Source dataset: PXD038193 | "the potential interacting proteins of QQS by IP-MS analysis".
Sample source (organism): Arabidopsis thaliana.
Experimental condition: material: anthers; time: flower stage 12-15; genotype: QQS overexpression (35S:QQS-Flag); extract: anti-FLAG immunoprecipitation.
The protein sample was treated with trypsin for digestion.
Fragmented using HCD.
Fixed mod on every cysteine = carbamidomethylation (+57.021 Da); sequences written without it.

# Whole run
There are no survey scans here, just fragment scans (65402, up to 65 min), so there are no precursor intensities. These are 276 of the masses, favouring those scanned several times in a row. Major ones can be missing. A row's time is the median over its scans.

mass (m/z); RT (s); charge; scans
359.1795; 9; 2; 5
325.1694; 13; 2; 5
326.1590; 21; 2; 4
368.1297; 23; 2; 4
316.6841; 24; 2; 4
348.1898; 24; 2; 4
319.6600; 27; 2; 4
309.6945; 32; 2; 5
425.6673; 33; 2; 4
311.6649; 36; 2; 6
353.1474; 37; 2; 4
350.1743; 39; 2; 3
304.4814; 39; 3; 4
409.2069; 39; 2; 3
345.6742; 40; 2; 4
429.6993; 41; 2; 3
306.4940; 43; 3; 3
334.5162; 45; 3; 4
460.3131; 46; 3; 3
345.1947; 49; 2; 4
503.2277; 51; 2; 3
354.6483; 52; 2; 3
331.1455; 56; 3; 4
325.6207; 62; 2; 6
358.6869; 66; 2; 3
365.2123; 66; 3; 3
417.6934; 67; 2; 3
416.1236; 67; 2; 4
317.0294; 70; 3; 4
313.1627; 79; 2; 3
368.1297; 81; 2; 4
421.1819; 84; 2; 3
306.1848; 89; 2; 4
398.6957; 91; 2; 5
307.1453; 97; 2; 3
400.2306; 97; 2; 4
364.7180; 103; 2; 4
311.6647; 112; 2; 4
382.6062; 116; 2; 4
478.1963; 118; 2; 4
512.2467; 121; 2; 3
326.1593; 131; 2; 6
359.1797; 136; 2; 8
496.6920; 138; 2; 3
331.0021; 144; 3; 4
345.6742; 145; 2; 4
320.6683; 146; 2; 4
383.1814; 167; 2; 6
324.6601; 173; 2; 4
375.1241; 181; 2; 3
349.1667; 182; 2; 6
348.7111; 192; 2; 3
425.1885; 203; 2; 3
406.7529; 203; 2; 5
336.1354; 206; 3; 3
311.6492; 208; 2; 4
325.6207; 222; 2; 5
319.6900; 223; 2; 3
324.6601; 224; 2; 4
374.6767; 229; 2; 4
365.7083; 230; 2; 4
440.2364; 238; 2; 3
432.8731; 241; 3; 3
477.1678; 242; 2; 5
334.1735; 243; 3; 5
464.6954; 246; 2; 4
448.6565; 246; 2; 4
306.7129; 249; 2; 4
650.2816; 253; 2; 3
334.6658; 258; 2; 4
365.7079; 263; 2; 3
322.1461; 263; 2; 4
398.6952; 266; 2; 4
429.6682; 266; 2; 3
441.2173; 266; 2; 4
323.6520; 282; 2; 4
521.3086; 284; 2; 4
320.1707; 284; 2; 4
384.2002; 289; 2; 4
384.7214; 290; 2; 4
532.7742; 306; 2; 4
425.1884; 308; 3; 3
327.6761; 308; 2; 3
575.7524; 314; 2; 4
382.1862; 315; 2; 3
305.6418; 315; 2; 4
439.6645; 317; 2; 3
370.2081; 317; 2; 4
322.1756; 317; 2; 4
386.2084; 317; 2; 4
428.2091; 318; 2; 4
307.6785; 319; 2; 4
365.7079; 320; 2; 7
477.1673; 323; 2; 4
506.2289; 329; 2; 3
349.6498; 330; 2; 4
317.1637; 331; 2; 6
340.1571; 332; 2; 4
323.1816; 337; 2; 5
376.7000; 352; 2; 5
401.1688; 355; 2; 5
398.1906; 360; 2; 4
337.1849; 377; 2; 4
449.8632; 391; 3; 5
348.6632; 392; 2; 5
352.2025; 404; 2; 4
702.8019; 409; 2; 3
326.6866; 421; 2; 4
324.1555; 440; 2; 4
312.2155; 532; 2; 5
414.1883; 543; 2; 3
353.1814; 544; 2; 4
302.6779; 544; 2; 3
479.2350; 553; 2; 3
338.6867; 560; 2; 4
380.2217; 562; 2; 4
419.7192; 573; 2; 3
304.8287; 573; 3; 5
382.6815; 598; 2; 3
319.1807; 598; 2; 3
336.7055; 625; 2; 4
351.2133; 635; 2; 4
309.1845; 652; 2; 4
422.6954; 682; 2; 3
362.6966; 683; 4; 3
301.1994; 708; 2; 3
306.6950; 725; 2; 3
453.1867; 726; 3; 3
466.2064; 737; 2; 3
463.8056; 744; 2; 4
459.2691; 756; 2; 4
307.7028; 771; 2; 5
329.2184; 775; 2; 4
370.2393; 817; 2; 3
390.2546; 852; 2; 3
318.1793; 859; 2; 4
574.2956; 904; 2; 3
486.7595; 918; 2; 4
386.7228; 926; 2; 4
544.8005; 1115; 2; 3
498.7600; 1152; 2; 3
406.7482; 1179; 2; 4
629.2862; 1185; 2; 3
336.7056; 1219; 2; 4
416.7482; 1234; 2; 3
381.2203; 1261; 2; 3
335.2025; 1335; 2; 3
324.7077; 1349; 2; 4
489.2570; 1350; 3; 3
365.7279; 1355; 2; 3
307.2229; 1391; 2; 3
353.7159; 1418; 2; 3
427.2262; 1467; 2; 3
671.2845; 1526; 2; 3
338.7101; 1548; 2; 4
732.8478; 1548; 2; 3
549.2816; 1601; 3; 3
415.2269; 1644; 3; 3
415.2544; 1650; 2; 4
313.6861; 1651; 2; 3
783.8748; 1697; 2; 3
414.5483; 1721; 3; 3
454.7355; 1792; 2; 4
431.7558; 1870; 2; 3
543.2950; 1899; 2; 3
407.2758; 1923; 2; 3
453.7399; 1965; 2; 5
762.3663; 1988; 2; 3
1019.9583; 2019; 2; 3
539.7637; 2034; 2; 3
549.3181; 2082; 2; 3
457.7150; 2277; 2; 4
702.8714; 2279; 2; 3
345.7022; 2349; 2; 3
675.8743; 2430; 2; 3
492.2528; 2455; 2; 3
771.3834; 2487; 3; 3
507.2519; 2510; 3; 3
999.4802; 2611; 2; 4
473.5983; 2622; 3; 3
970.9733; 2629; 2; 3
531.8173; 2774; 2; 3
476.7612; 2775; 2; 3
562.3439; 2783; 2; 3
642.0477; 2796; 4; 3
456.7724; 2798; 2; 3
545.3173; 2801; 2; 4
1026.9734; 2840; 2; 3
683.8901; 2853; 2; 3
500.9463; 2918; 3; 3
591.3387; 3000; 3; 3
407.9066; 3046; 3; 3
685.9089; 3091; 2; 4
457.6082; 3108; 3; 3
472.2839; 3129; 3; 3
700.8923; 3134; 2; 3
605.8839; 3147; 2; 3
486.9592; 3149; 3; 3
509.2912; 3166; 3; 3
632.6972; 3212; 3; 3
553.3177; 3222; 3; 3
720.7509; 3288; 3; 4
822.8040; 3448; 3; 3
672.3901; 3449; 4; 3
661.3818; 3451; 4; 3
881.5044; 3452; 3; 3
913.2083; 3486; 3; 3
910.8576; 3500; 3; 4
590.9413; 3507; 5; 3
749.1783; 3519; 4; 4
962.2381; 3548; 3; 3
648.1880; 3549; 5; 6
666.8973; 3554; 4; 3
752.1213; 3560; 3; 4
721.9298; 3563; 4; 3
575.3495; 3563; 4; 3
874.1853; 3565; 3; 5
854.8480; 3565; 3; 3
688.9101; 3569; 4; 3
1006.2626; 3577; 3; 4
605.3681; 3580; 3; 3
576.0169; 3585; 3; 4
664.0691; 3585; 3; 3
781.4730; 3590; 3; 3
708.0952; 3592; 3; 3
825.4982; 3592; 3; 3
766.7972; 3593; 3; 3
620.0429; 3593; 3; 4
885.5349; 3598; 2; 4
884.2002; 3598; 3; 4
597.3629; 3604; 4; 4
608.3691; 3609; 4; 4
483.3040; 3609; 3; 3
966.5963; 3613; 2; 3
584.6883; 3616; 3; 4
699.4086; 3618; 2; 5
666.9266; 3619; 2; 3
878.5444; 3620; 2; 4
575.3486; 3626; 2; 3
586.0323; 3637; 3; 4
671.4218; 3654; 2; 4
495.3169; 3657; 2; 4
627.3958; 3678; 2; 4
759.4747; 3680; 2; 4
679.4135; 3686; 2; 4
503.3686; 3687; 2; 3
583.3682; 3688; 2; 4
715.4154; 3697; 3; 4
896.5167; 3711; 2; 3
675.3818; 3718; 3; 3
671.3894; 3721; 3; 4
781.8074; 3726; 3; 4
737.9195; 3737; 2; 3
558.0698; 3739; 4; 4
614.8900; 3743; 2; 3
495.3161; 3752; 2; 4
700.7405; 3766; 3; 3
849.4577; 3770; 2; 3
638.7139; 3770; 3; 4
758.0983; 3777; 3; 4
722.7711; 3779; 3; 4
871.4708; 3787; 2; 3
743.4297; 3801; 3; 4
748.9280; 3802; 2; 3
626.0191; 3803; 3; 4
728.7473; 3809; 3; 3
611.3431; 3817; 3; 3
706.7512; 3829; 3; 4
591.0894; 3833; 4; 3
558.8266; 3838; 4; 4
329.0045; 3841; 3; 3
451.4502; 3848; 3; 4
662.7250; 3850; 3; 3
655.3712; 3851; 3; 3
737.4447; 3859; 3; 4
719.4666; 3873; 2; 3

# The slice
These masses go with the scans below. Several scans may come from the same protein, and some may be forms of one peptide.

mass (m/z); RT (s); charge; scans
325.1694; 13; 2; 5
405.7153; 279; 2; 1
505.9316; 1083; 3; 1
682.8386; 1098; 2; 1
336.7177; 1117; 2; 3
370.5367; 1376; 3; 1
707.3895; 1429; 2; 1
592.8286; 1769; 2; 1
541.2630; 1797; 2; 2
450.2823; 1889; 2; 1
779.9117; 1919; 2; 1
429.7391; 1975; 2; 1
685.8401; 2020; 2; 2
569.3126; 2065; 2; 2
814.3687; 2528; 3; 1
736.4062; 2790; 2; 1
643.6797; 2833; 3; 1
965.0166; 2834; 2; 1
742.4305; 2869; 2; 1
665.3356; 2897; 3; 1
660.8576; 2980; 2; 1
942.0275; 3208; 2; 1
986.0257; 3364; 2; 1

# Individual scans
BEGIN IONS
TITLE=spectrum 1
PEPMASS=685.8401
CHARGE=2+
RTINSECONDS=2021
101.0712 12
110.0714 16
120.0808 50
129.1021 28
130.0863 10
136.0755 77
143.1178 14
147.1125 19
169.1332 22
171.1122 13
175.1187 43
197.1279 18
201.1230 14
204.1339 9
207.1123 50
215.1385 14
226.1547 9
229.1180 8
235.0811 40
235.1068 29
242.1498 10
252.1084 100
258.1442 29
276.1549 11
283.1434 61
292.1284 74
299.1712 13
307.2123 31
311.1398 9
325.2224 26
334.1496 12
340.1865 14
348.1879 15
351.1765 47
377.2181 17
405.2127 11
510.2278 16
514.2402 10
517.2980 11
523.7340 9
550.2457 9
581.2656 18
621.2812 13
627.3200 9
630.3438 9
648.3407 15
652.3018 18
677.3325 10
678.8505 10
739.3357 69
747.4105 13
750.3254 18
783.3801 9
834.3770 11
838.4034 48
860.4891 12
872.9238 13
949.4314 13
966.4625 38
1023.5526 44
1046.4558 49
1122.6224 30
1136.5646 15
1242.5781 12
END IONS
Marked peaks:
- 101.0712: imm. Q
- 120.0808: imm. F
- 136.0755: imm. Y
- 175.1187: y1
- 207.1123: a2
- 235.1068: b2
- 258.1442: internal-VSA
- 292.1284: b3
- 299.1712: internal-GLQ
- 377.2181: a4
- 405.2127: b4
- 510.2278: y4
- 581.2656: y5
- 652.3018: y6
- 739.3357: y7
- 838.4034: y8
- 949.4314: y9-NH3
- 966.4625: y9
- 1136.5646: y11
Candidates, best first:
1) SFGLQVSAAGYDR (99%)
Source protein: Dihydrolipoyl dehydrogenase 1, chloroplastic (LPD1, A8MS68)

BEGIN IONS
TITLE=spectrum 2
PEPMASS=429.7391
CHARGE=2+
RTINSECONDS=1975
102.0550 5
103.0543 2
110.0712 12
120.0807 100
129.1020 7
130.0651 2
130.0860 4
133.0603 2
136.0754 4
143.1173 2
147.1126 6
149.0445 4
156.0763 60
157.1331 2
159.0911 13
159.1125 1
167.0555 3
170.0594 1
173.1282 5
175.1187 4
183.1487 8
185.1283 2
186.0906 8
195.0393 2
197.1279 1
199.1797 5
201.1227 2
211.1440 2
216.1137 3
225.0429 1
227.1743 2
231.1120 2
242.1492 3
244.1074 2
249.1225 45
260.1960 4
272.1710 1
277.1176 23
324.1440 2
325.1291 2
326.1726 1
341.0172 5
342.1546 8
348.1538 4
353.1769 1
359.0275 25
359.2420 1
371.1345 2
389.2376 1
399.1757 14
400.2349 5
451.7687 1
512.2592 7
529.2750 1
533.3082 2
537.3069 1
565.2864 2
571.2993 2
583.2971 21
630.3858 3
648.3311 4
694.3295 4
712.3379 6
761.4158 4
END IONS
Marked peaks:
- 129.1020: y1-H2O
- 130.0860: y1-NH3
- 147.1126: y1
- 159.0911: imm. W
- 183.1487: a2
- 211.1440: b2
- 260.1960: y2
- 326.1726: b3
- 533.3082: y4
- 648.3311: y5
- 761.4158: y6
Candidates, best first:
1) PLDSWLK (65%)
2) PIDETRK (5%)
3) anything else (30%)
More than one sequence is compatible with the scan.
Source protein: UDP-glucose 6-dehydrogenase 1 (UGD1, Q9FZE1), if the peptide is right

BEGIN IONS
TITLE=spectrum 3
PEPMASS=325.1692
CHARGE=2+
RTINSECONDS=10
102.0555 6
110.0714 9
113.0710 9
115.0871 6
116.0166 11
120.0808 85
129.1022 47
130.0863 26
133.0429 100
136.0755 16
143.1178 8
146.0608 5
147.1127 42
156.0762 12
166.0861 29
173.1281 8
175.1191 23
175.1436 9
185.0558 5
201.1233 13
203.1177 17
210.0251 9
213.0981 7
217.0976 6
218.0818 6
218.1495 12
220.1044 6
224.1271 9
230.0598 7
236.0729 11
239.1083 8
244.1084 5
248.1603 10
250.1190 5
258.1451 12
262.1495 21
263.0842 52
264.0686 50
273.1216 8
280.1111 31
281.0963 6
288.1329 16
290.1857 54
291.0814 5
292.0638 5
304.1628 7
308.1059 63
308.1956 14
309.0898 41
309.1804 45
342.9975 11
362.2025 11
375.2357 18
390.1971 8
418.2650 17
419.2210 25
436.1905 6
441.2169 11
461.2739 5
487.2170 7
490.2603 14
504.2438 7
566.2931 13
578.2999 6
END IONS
Marked peaks:
- 129.1022: y1-H2O
- 130.0863: y1-NH3
- 147.1127: y1
- 203.1177: a2
- 248.1603: y2
- 288.1329: b3
- 362.2025: y4
- 419.2210: y5
Candidates, best first:
1) MVGGGTK (90%)
Source protein: Putative phospholipid-transporting ATPase 9 (ALA9, Q9SX33)

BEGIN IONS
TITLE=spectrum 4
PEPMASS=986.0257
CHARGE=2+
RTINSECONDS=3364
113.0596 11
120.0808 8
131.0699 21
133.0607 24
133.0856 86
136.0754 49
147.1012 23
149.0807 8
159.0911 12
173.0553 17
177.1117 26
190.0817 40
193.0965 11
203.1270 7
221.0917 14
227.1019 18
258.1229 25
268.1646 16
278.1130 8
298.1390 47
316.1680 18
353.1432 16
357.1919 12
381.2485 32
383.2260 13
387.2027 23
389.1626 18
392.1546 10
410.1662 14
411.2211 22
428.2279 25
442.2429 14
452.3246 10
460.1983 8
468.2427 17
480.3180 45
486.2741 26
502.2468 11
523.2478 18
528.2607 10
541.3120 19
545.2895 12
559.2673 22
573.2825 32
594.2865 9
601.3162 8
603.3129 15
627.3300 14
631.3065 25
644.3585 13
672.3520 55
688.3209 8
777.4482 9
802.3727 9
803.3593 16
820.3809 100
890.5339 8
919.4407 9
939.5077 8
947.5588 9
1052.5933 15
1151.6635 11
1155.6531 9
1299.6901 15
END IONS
Marked peaks:
- 133.0607: y1
- 136.0754: imm. Y
- 159.0911: imm. W
- 173.0553: y2-NH3
- 190.0817: y2
- 193.0965: internal-GY-CO
- 221.0917: internal-GY
- 227.1019: internal-PE
- 258.1229: b2
- 268.1646: internal-AVP
- 278.1130: internal-GYG
- 298.1390: internal-PEA
- 316.1680: internal-AML
- 353.1432: y3
- 381.2485: internal-LAVP
- 387.2027: internal-AMLA
- 389.1626: b3
- 392.1546: y4-H2O
- 410.1662: y4
- 411.2211: internal-PEAL
- 468.2427: internal-PEALG
- 480.3180: internal-PGILV
- 502.2468: b4
- 523.2478: y5
- 545.2895: a5
- 573.2825: b5
- 594.2865: y6
- 631.3065: internal-PEALGY
- 644.3585: a6
- 672.3520: b6
- 802.3727: y8-H2O
- 803.3593: y8-NH3
- 820.3809: y8
- 919.4407: y9
- 939.5077: b9
- 1052.5933: b10
- 1151.6635: b11
- 1299.6901: y13
Candidates, best first:
1) WAMLAVPGILVPEALGYGN (99%)
Source protein: Chlorophyll a-b binding protein 6, chloroplastic (LHCA1, Q01667)

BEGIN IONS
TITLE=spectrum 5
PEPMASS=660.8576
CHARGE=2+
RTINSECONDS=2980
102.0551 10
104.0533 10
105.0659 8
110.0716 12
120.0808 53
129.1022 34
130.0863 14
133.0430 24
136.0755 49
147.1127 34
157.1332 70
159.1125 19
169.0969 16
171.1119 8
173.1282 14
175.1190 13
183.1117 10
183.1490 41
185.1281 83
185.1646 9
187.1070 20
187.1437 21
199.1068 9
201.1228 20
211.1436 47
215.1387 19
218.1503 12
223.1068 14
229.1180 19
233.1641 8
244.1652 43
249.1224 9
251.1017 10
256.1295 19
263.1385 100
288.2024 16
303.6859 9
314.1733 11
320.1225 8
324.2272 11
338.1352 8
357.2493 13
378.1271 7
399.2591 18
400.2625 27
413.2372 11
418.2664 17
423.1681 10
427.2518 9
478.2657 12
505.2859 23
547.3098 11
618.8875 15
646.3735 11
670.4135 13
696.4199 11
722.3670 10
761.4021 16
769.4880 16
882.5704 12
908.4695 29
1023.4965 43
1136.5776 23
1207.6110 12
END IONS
Marked peaks:
- 102.0551: imm. E
- 120.0808: imm. F
- 129.1022: y1-H2O
- 130.0863: y1-NH3
- 147.1127: y1
- 157.1332: a2
- 185.1281: b2
- 201.1228: y2-NH3
- 218.1503: y2
- 378.1271: internal-DFD
- 413.2372: b4
- 418.2664: y4
- 547.3098: y5
- 646.3735: y6
- 761.4021: y7
- 908.4695: y8
- 1023.4965: y9
- 1136.5776: y10
- 1207.6110: y11
Candidates, best first:
1) IAIDFDVESIAK (99%)
Source protein: hypothetical protein (AT9943_LOCUS11431, A0A7G2EML3)

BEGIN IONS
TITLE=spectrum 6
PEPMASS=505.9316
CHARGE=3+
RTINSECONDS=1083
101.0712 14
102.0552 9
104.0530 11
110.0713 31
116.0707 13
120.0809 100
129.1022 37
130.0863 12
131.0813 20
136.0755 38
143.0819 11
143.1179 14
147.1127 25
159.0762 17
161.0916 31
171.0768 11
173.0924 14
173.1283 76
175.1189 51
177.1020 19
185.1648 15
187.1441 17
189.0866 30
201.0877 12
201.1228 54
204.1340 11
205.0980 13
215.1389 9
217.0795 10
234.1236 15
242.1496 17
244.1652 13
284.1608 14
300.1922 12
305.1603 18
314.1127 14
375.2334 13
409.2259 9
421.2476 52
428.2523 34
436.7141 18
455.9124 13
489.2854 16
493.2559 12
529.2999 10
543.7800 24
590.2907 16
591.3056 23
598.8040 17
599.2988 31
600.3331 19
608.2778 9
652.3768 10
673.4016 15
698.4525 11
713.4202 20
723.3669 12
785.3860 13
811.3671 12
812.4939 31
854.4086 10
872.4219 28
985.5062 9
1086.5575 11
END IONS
Marked peaks:
- 101.0712: imm. Q
- 110.0713: imm. H
- 161.0916: a2
- 171.0768: b2-H2O
- 175.1189: y1
- 189.0866: b2
- 284.1608: b3-H2O
- 375.2334: y3
- 436.7141: y8^2+
- 493.2559: y9^2+
- 543.7800: y10^2+
- 591.3056: y5
- 598.8040: y11-H2O^2+
- 599.2988: y11-NH3^2+
- 785.3860: y7
- 854.4086: y8-H2O
- 872.4219: y8
- 985.5062: y9
- 1086.5575: y10
Candidates, best first:
1) TSLQTLSGHTDTVR (99%)
Source protein: hypothetical protein (AT9943_LOCUS11431, A0A7G2EML3)

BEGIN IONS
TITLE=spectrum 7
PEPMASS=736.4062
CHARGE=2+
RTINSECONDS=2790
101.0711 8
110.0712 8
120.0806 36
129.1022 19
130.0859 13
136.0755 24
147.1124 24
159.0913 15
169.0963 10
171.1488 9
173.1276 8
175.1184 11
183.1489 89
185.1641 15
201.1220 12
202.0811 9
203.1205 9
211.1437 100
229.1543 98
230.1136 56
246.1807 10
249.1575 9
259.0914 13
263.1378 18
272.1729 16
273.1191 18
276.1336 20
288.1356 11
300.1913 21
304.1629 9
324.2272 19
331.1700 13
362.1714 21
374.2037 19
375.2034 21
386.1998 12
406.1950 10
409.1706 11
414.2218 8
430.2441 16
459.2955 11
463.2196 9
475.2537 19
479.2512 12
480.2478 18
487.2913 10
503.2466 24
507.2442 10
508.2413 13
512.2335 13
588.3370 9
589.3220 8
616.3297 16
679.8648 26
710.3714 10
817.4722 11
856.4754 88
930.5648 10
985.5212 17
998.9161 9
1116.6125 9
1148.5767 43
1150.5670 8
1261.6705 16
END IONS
Marked peaks:
- 129.1022: y1-H2O
- 130.0859: y1-NH3
- 136.0755: imm. Y
- 147.1124: y1
- 183.1489: a2
- 211.1437: b2
- 229.1543: y2-NH3
- 246.1807: y2
- 324.2272: b3
- 374.2037: internal-PIY
- 406.1950: internal-IYE
- 459.2955: a4
- 487.2913: b4
- 503.2466: internal-PIYE
- 512.2335: internal-PGLED
- 588.3370: a5
- 589.3220: y5
- 616.3297: b5
- 679.8648: y12^2+
- 856.4754: y8
- 985.5212: y9
- 1148.5767: y10
- 1261.6705: y11
Candidates, best first:
1) LPIYEPGLEDVVK (99%)
Source protein: UDP-glucose 6-dehydrogenase 1 (UGD1, Q9FZE1)

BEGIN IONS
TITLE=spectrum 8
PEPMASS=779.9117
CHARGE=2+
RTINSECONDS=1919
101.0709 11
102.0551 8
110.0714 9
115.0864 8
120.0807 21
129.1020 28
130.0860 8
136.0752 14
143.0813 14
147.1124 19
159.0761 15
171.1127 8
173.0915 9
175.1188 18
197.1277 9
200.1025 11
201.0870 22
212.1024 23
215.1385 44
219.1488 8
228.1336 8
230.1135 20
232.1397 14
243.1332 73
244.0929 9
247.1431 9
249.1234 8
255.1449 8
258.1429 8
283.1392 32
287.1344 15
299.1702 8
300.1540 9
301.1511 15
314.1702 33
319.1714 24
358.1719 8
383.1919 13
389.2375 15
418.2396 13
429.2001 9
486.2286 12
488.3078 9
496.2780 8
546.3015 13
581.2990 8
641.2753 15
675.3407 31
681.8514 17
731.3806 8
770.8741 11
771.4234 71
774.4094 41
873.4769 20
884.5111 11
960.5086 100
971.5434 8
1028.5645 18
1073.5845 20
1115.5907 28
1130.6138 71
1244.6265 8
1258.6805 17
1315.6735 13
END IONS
Marked peaks:
- 101.0709: imm. Q
- 102.0551: imm. E
- 115.0864: a2
- 143.0813: b2
- 159.0761: internal-AS
- 171.1127: internal-GI
- 175.1188: y1
- 200.1025: internal-AQ
- 212.1024: b3-H2O
- 228.1336: internal-QV
- 230.1135: b3
- 232.1397: y2
- 258.1429: internal-GIS
- 283.1392: b4-H2O
- 287.1344: internal-SAQ
- 299.1702: internal-QGI
- 301.1511: b4
- 319.1714: y3
- 358.1719: internal-ASAQ
- 418.2396: y4
- 486.2286: b6
- 546.3015: y5
- 581.2990: b7-H2O
- 675.3407: y6
- 774.4094: y7
- 873.4769: y8
- 960.5086: y9
- 1073.5845: y10
- 1130.6138: y11
- 1258.6805: y12
Candidates, best first:
1) AASAQGISVVEQVSGR (99%)
Source protein: Dihydrolipoyl dehydrogenase 1, chloroplastic (LPD1, A8MS68)

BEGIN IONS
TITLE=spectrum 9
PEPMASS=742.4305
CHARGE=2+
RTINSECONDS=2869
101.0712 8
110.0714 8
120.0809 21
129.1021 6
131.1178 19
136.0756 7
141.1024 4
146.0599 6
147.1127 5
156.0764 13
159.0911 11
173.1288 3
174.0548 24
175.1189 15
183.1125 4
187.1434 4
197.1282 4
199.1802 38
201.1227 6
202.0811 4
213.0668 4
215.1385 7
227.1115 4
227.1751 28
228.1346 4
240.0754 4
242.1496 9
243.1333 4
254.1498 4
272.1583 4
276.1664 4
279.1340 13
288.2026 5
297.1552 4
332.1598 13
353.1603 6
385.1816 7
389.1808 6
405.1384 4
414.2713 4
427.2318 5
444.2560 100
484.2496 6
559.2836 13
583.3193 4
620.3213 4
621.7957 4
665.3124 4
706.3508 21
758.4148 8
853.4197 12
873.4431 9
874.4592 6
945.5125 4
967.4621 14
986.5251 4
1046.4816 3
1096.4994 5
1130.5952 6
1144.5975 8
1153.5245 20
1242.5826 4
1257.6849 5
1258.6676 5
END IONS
Marked peaks:
- 175.1189: y1
- 199.1802: a2
- 227.1751: b2
- 288.2026: y2
- 758.4148: y7
- 873.4431: y8
- 986.5251: y9
- 1144.5975: y11
- 1257.6849: y12
Candidates, best first:
1) LIIGTLDGANVEIR (99%)
Source protein: Alpha-glucan phosphorylase 2, cytosolic (PHS2, Q9SD76)

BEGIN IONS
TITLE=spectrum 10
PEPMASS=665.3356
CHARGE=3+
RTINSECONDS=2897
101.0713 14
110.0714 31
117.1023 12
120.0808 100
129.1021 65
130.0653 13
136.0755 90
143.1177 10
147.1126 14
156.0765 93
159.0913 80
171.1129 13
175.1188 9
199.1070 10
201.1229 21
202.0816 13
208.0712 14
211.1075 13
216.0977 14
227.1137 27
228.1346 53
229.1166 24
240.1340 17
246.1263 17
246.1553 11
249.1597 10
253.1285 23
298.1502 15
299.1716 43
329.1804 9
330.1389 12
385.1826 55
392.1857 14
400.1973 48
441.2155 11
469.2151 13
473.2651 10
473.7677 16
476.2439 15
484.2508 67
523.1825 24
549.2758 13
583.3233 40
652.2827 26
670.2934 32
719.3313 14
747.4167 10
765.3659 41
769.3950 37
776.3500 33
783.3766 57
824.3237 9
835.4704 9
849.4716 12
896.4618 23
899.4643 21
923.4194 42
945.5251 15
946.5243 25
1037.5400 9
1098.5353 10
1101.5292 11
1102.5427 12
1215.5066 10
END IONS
Marked peaks: no ion series assigned
Candidates, best first: none found

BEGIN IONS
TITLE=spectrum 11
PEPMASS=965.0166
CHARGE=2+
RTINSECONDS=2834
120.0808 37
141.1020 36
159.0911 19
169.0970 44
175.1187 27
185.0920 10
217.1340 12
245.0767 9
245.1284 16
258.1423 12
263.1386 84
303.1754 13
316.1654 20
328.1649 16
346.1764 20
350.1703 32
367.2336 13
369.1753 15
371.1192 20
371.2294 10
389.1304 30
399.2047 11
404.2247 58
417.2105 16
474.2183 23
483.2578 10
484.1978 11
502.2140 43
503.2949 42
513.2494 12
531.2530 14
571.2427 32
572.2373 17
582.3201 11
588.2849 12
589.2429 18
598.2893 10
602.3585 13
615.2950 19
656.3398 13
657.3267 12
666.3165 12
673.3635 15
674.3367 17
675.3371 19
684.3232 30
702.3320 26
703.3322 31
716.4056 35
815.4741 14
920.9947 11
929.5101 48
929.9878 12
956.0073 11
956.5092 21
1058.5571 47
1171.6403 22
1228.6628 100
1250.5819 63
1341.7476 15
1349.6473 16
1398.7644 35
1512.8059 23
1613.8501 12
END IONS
Marked peaks:
- 120.0808: imm. F
- 141.1020: a2
- 169.0970: b2
- 175.1187: y1
- 217.1340: internal-PF-CO
- 245.1284: internal-PF
- 303.1754: y2
- 316.1654: b3
- 328.1649: internal-PFT-H2O
- 346.1764: internal-PFT
- 399.2047: b4-H2O
- 404.2247: y3
- 417.2105: b4
- 503.2949: y4
- 513.2494: b5-H2O
- 531.2530: b5
- 571.2427: b6-NH3
- 588.2849: b6
- 602.3585: y5
- 684.3232: b7-NH3
- 716.4056: y6
- 815.4741: y7
- 920.9947: y17-NH3^2+
- 929.5101: y8
- 956.0073: p-H2O^2+
- 956.5092: p-NH3^2+
- 1058.5571: y9
- 1171.6403: y10
- 1228.6628: y11
- 1341.7476: y12
- 1398.7644: y13
- 1512.8059: y14
- 1613.8501: y15
Candidates, best first:
1) APFTNGLGLENVNVVTQR (99%)
Source protein: Dihydrolipoyl dehydrogenase 1, chloroplastic (LPD1, A8MS68)

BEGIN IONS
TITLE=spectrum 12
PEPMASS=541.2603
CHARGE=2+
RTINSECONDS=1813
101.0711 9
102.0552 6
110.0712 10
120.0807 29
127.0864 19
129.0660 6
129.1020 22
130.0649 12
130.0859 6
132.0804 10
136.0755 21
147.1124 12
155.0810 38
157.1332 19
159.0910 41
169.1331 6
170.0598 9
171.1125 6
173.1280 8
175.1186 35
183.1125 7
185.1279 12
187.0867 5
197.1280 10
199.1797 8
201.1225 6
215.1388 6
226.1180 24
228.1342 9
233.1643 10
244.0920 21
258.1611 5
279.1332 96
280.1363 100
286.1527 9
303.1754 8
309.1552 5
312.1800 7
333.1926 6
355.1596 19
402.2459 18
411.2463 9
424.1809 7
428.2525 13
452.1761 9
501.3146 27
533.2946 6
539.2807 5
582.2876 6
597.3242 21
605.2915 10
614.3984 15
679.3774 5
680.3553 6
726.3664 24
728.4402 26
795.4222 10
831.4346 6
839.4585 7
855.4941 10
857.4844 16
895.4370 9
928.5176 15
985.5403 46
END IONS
Marked peaks:
- 101.0711: imm. Q
- 129.1020: y1-H2O
- 130.0859: y1-NH3
- 147.1124: y1
- 159.0910: imm. W
- 333.1926: y2
- 680.3553: y5
- 831.4346: y7-CH4SO
- 895.4370: y7
Candidates, best first:
1) WSQSLM(ox)WK (90%)
Source protein: Alpha-glucan phosphorylase 2, cytosolic (PHS2, Q9SD76)

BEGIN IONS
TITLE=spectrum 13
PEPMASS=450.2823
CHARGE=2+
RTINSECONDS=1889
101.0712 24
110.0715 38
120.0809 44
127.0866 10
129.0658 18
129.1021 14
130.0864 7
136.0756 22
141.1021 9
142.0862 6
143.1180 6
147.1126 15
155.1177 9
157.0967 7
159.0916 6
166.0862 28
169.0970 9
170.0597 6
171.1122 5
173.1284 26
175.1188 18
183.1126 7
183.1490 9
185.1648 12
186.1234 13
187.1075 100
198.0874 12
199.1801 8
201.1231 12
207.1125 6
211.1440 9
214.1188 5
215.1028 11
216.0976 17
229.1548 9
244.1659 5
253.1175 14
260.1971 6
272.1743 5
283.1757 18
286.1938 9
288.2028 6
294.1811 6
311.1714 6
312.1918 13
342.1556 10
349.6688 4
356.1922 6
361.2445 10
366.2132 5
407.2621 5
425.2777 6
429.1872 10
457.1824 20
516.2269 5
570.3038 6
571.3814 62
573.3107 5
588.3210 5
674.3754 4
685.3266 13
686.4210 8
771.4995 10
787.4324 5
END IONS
Marked peaks:
- 101.0712: a2
- 129.0658: b2
- 129.1021: y1-H2O
- 130.0864: y1-NH3
- 147.1126: y1
- 198.0874: b3-H2O
- 216.0976: b3
- 229.1548: y4-NH3^2+
- 260.1971: y2
- 286.1938: y5^2+
- 294.1811: internal-PLT-H2O
- 311.1714: b4-H2O
- 312.1918: internal-PLT
- 361.2445: y3
- 425.2777: internal-IPLT
- 571.3814: y5
- 771.4995: y7
Candidates, best first:
1) GASIPLTLK (99%)
Source protein: Probable galactinol--sucrose galactosyltransferase 2 (RFS2, Q94A08)

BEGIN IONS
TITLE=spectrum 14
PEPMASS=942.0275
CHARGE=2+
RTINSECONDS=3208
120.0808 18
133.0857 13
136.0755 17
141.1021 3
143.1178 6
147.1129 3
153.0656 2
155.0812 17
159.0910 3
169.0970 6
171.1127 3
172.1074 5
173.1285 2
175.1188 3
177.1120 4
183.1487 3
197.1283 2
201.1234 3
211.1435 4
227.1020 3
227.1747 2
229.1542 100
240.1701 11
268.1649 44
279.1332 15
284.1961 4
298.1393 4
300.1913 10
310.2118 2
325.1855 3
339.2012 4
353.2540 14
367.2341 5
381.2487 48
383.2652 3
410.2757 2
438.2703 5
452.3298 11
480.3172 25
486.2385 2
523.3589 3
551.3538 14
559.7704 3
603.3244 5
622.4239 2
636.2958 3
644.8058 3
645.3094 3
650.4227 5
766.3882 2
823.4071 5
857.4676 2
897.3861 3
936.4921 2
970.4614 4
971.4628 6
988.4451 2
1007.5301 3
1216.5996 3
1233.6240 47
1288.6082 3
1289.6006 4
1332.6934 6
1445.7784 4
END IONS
Marked peaks:
- 136.0755: imm. Y
- 143.1178: a2
- 147.1129: y1
- 155.0812: internal-PG
- 159.0910: imm. W
- 171.1127: b2
- 197.1283: internal-VP
- 227.1020: internal-PE
- 227.1747: internal-IL
- 229.1542: y2-NH3
- 240.1701: a3
- 268.1649: b3
- 284.1961: internal-GIL
- 298.1393: internal-PEA
- 310.2118: internal-LVP
- 325.1855: b4
- 367.2341: internal-VPGI
- 381.2487: internal-PGIL
- 383.2652: internal-GILV
- 410.2757: a5
- 438.2703: b5
- 480.3172: internal-PGILV
- 523.3589: a6
- 551.3538: b6
- 603.3244: y5
- 622.4239: a7
- 650.4227: b7
- 766.3882: y6
- 823.4071: y7
- 936.4921: y8
- 1007.5301: y9
- 1216.5996: y11-NH3
- 1233.6240: y11
- 1332.6934: y12
- 1445.7784: y13
Candidates, best first:
1) AVPGILVPEALGYGNWVK (99%)
Source protein: Chlorophyll a-b binding protein 6, chloroplastic (LHCA1, Q01667)

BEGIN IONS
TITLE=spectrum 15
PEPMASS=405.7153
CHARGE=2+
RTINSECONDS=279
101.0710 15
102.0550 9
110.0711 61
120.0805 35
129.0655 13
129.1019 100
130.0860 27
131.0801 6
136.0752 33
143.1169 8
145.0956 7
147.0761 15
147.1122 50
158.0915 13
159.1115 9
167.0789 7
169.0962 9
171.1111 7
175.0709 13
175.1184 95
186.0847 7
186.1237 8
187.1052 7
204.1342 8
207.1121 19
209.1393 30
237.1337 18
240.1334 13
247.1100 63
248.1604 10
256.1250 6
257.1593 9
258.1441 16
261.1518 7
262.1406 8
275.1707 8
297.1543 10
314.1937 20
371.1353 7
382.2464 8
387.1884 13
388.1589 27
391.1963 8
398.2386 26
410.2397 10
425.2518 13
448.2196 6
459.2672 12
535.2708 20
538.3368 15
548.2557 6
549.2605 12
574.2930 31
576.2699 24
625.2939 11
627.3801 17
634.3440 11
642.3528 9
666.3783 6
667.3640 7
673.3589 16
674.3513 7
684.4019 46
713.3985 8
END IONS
Marked peaks:
- 110.0711: imm. H
- 158.0915: y1-NH3
- 175.1184: y1
- 209.1393: a2
- 237.1337: b2
- 459.2672: y4
- 574.2930: y5
- 673.3589: y6
Candidates, best first:
1) HVDVANR (95%)
Source protein: UBP1-associated protein 2A (UBA2A, Q9LES2)

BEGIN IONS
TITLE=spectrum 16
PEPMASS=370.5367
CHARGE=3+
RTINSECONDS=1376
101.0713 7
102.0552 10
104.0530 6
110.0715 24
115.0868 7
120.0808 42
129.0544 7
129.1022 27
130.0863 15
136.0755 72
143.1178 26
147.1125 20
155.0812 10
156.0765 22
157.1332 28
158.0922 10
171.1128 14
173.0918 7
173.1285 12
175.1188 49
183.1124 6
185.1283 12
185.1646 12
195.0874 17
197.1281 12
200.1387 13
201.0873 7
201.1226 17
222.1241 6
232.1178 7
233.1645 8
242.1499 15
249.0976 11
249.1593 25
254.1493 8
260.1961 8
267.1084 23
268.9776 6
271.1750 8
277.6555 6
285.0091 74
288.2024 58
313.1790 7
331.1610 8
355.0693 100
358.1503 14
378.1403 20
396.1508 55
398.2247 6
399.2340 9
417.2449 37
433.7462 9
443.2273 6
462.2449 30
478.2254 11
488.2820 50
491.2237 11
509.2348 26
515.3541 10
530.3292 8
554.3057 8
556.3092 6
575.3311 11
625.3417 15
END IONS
Marked peaks:
- 102.0552: a1
- 110.0715: imm. H
- 158.0922: y1-NH3
- 175.1188: y1
- 249.0976: b2-H2O
- 267.1084: b2
- 271.1750: y2-NH3
- 288.2024: y2
- 378.1403: b3-H2O
- 396.1508: b3
- 399.2340: y3-H2O
- 417.2449: y3
- 488.2820: y4
- 491.2237: b4-H2O
- 509.2348: b4
Candidates, best first:
1) EHEILAEIR (99%)
Source protein: Kinesin-like protein KIN-14A (KIN14A, Q9LX99) (or a close relative)

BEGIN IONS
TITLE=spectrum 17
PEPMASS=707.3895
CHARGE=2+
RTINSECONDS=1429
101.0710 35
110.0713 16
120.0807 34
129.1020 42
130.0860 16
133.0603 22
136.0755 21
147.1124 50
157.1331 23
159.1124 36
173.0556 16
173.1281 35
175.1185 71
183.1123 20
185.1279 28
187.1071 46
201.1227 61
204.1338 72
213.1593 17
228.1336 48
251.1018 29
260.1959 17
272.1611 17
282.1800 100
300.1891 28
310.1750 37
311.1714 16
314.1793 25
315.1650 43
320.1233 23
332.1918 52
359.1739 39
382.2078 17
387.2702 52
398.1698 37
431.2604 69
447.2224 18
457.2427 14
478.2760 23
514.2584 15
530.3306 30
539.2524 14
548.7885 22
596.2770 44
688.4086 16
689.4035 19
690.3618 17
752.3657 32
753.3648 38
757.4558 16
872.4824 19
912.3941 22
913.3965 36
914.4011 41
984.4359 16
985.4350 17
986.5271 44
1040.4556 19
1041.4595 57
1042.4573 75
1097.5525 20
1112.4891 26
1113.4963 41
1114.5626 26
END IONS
Marked peaks:
- 101.0710: imm. Q
- 129.1020: y1-H2O
- 130.0860: y1-NH3
- 147.1124: y1
- 173.1281: a2
- 183.1123: b2-H2O
- 187.1071: y2-NH3
- 201.1227: b2
- 204.1338: y2
- 282.1800: b3-H2O
- 300.1891: b3
- 314.1793: y3-H2O
- 315.1650: y3-NH3
- 332.1918: y3
- 431.2604: y4
- 530.3306: y5
- 548.7885: y10-H2O^2+
- 757.4558: y7
- 872.4824: y8
- 986.5271: y9
- 1097.5525: y10-NH3
Candidates, best first:
1) ISVQNDNLVVQGK (99%)
Source protein: Probable galactinol--sucrose galactosyltransferase 2 (RFS2, Q94A08)

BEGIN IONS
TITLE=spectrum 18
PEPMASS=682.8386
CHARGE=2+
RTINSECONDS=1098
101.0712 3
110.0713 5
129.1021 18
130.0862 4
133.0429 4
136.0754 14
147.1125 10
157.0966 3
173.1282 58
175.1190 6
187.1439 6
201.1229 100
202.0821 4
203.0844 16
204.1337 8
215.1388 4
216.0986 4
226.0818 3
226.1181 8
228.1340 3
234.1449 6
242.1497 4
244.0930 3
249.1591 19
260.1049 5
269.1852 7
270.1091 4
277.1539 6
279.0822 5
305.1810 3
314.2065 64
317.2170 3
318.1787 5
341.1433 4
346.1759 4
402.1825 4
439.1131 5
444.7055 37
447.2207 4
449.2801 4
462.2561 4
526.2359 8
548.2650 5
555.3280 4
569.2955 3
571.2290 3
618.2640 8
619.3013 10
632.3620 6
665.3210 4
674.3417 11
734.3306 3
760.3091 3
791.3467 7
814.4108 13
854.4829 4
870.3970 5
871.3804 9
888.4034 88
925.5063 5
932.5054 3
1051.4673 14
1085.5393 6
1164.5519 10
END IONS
Marked peaks:
- 129.1021: y1-H2O
- 130.0862: y1-NH3
- 136.0754: imm. Y
- 147.1125: y1
- 173.1282: a2
- 201.1229: b2
- 204.1337: y2
- 216.0986: internal-EN-CO
- 226.0818: internal-EN-H2O
- 244.0930: internal-EN
- 249.1591: internal-LY-CO
- 270.1091: internal-PGD
- 277.1539: internal-LY
- 314.2065: b3
- 318.1787: y3
- 341.1433: internal-PGDA
- 444.7055: y9^2+
- 447.2207: y4
- 526.2359: y10^2+
- 548.2650: y5
- 619.3013: y6
- 734.3306: y7
- 791.3467: y8
- 870.3970: y9-H2O
- 871.3804: y9-NH3
- 888.4034: y9
- 1051.4673: y10
- 1164.5519: y11
Candidates, best first:
1) TVLYPGDATENGK (99%)
Source protein: Alpha-glucan phosphorylase 2, cytosolic (PHS2, Q9SD76)

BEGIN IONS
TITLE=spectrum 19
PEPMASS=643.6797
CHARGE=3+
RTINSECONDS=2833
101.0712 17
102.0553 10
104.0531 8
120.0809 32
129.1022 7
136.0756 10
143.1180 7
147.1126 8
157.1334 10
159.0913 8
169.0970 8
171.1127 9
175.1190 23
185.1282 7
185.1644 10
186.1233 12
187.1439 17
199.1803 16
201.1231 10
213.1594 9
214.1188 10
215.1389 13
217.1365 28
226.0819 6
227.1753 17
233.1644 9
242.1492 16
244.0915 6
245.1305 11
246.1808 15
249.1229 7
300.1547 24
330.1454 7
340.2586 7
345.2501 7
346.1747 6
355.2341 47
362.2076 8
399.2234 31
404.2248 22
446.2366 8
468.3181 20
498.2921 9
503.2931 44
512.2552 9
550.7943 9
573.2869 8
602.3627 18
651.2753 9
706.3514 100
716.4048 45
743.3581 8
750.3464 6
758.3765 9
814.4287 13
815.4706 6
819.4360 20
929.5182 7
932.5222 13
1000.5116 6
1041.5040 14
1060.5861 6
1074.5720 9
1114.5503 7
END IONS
Same neutral mass as scan 11, in a different charge state and at about the same time. The peaks in common include that scan's b2, y1, y3, y4, y5, y6, y7 and y8.
Marked peaks:
- 101.0712: imm. Q
- 102.0553: imm. E
- 120.0809: imm. F
- 169.0970: b2
- 175.1190: y1
- 300.1547: internal-GLE
- 346.1747: internal-PFT
- 404.2248: y3
- 503.2931: y4
- 602.3627: y5
- 716.4048: y6
- 758.3765: b8
- 815.4706: y7
- 929.5182: y8
- 1000.5116: b10
- 1114.5503: b11
Candidates, best first:
1) APFTNGLGLENVNVVTQR (99%)
Source protein: Dihydrolipoyl dehydrogenase 1, chloroplastic (LPD1, A8MS68)

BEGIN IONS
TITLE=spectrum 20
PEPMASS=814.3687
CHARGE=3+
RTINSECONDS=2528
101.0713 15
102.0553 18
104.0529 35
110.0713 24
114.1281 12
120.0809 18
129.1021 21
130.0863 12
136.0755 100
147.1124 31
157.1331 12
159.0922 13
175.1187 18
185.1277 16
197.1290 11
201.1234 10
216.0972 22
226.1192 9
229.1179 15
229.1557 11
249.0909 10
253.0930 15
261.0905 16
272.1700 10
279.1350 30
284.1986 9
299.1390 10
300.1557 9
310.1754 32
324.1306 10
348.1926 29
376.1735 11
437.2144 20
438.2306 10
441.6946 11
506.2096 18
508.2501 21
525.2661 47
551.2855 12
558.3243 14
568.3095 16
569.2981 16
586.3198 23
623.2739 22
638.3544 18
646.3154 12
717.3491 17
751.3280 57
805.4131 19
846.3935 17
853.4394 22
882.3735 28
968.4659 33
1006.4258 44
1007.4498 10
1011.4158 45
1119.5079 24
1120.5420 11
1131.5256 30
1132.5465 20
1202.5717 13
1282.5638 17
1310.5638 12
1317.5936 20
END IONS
Marked peaks:
- 101.0713: imm. Q
- 102.0553: imm. E
- 104.0529: imm. M
- 110.0713: imm. H
- 129.1021: y1-H2O
- 130.0863: y1-NH3
- 136.0755: imm. Y
- 147.1124: y1
- 157.1331: internal-AI-CO
- 185.1277: internal-AI
- 201.1234: internal-IS
- 216.0972: internal-SQ
- 229.1179: internal-ID
- 253.0930: b2
- 261.0905: internal-ME
- 300.1557: internal-DAI
- 310.1754: y2
- 324.1306: b3
- 376.1735: b7^2+
- 437.2144: b4
- 438.2306: y3
- 441.6946: b8^2+
- 506.2096: b9^2+
- 508.2501: b5
- 525.2661: y4
- 623.2739: b6
- 638.3544: y5
- 751.3280: b7
- 853.4394: y7
- 882.3735: b8
- 968.4659: y8
- 1011.4158: b9
- 1131.5256: y9
- 1202.5717: y10
- 1282.5638: a12
- 1310.5638: b12
- 1317.5936: y11
Candidates, best first:
1) HDAIADQMEIDAYDSQISQYK (99%)
Source protein: hypothetical protein (AT9943_LOCUS11431, A0A7G2EML3)

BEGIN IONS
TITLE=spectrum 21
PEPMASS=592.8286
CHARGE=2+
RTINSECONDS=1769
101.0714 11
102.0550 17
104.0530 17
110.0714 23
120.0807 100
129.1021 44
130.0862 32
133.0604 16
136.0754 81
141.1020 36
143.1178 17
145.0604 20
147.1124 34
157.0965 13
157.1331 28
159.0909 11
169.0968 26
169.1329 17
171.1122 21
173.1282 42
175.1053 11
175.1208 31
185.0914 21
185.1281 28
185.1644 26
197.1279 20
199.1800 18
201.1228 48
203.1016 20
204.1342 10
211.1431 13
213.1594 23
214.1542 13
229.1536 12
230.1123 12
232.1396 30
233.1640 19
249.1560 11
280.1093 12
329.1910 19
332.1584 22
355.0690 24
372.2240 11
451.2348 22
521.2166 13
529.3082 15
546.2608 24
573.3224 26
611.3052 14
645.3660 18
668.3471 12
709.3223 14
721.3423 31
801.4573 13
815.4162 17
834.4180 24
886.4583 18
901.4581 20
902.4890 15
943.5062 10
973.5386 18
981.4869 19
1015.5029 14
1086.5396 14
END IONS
Marked peaks:
- 102.0550: imm. E
- 129.1021: y1-H2O
- 130.0862: y1-NH3
- 143.1178: a2
- 147.1124: y1
- 171.1122: b2
- 451.2348: y9^2+
- 901.4581: y9
Candidates, best first:
1) GLIPSGPSEISK (90%)
Source protein: Sterol 3-beta-glucosyltransferase UGT80B1 (UGT80B1, Q9XIG1)

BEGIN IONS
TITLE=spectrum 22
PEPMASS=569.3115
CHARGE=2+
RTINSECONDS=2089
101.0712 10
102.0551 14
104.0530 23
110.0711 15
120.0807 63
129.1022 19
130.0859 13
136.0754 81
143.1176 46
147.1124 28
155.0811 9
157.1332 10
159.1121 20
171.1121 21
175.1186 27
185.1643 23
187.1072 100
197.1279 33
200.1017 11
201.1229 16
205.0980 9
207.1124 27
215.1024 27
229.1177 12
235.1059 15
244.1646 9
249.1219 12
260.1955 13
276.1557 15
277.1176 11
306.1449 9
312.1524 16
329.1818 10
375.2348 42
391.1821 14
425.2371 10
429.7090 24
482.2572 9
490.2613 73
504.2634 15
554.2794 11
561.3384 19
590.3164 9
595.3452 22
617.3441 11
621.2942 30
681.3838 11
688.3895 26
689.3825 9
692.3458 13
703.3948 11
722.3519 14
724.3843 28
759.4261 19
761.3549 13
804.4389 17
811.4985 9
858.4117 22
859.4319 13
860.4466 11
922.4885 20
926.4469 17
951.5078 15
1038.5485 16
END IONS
Marked peaks:
- 101.0712: imm. Q
- 120.0807: imm. F
- 129.1022: y1-H2O
- 130.0859: y1-NH3
- 147.1124: y1
- 159.1121: a2
- 187.1072: b2
- 260.1955: y2
- 329.1818: internal-LQS
- 490.2613: internal-FTLQ
- 590.3164: y5
- 703.3948: y6
- 804.4389: y7
- 951.5078: y8
- 1038.5485: y9
Candidates, best first:
1) VSFTLQSDLK (99%)
Source protein: Kinesin-like protein KIN-14A (KIN14A, Q9LX99) (or a close relative)

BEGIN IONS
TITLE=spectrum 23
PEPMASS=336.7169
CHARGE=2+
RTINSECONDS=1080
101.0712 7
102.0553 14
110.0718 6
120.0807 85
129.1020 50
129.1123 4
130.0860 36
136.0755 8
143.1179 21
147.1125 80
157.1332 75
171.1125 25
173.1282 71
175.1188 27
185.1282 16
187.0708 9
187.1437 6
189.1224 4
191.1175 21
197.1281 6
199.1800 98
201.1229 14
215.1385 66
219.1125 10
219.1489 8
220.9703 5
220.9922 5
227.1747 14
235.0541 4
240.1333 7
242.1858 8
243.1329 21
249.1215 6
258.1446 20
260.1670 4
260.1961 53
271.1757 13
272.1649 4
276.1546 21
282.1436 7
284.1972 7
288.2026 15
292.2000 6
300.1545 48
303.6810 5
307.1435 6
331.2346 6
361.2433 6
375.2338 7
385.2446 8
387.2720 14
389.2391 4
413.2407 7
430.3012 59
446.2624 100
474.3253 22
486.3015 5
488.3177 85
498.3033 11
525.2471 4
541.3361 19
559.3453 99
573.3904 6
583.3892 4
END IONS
Marked peaks:
- 171.1125: y2-H2O
- 187.1437: a2
- 189.1224: y2
- 197.1281: b2-H2O
- 215.1385: b2
- 385.2446: b4
- 541.3361: b6
- 559.3453: y6
Candidates, best first:
1) ITIGVGL (40%)
2) LTLGVGL (40%)
3) anything else (20%)
Mass alone cannot separate the I and L versions.
Source protein: Defensin-like protein 222 (At5g50423, Q2V300), if the peptide is right

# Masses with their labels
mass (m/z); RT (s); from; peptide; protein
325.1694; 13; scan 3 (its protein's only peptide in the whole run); MVGGGTK; ALA9 (rests on one peptide)
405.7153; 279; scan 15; HVDVANR; UBA2A
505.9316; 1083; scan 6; TSLQTLSGHTDTVR; hypothetical protein (A0A7G2EML3)
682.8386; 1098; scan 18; TVLYPGDATENGK; PHS2
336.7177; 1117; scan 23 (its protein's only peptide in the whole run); ITIGVGL (only a guess); At5g50423, if the peptide is right (rests on one peptide)
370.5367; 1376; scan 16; EHEILAEIR; KIN14A (or a close relative)
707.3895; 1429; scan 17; ISVQNDNLVVQGK; RFS2
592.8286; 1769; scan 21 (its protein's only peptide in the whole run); GLIPSGPSEISK; UGT80B1 (rests on one peptide)
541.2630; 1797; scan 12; WSQSLM(ox)WK; PHS2
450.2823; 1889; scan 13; GASIPLTLK; RFS2
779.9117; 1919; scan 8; AASAQGISVVEQVSGR; LPD1
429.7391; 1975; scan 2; PLDSWLK (uncertain); UGD1, if the peptide is right
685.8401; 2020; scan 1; SFGLQVSAAGYDR; LPD1
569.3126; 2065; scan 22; VSFTLQSDLK; KIN14A (or a close relative)
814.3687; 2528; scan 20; HDAIADQMEIDAYDSQISQYK; hypothetical protein (A0A7G2EML3)
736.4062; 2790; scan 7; LPIYEPGLEDVVK; UGD1
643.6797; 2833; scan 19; APFTNGLGLENVNVVTQR; LPD1
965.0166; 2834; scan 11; APFTNGLGLENVNVVTQR; LPD1
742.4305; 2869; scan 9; LIIGTLDGANVEIR; PHS2
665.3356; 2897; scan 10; unknown; -
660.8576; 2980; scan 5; IAIDFDVESIAK; hypothetical protein (A0A7G2EML3)
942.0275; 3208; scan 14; AVPGILVPEALGYGNWVK; LHCA1
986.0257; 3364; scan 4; WAMLAVPGILVPEALGYGN; LHCA1

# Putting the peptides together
- Scans 1, 8, 11 and 19: 3 peptides of Dihydrolipoyl dehydrogenase 1, chloroplastic (LPD1, A8MS68). These scans cover residues 153-165, 359-376 and 413-428 of its 623 residues.
- Scans 4 and 14: 2 peptides of Chlorophyll a-b binding protein 6, chloroplastic (LHCA1, Q01667). These scans cover residues 93-114 of its 241 residues.
- Scans 5, 6 and 20: 3 peptides of hypothetical protein (AT9943_LOCUS11431, A0A7G2EML3). These scans cover residues 209-222, 326-346 and 754-765 of its 788 residues.
- Scans 9, 12 and 18: 3 peptides of Alpha-glucan phosphorylase 2, cytosolic (PHS2, Q9SD76). These scans cover residues 282-294, 389-396 and 694-707 of its 841 residues.
- Scans 13 and 17: 2 peptides of Probable galactinol--sucrose galactosyltransferase 2 (RFS2, Q94A08). These scans cover residues 7-19 and 633-641 of its 773 residues.
- Scans 16 and 22: 2 peptides of Kinesin-like protein KIN-14A (KIN14A, Q9LX99). These scans cover residues 521-530 and 766-774 of its 1273 residues. Each could also come from a close relative.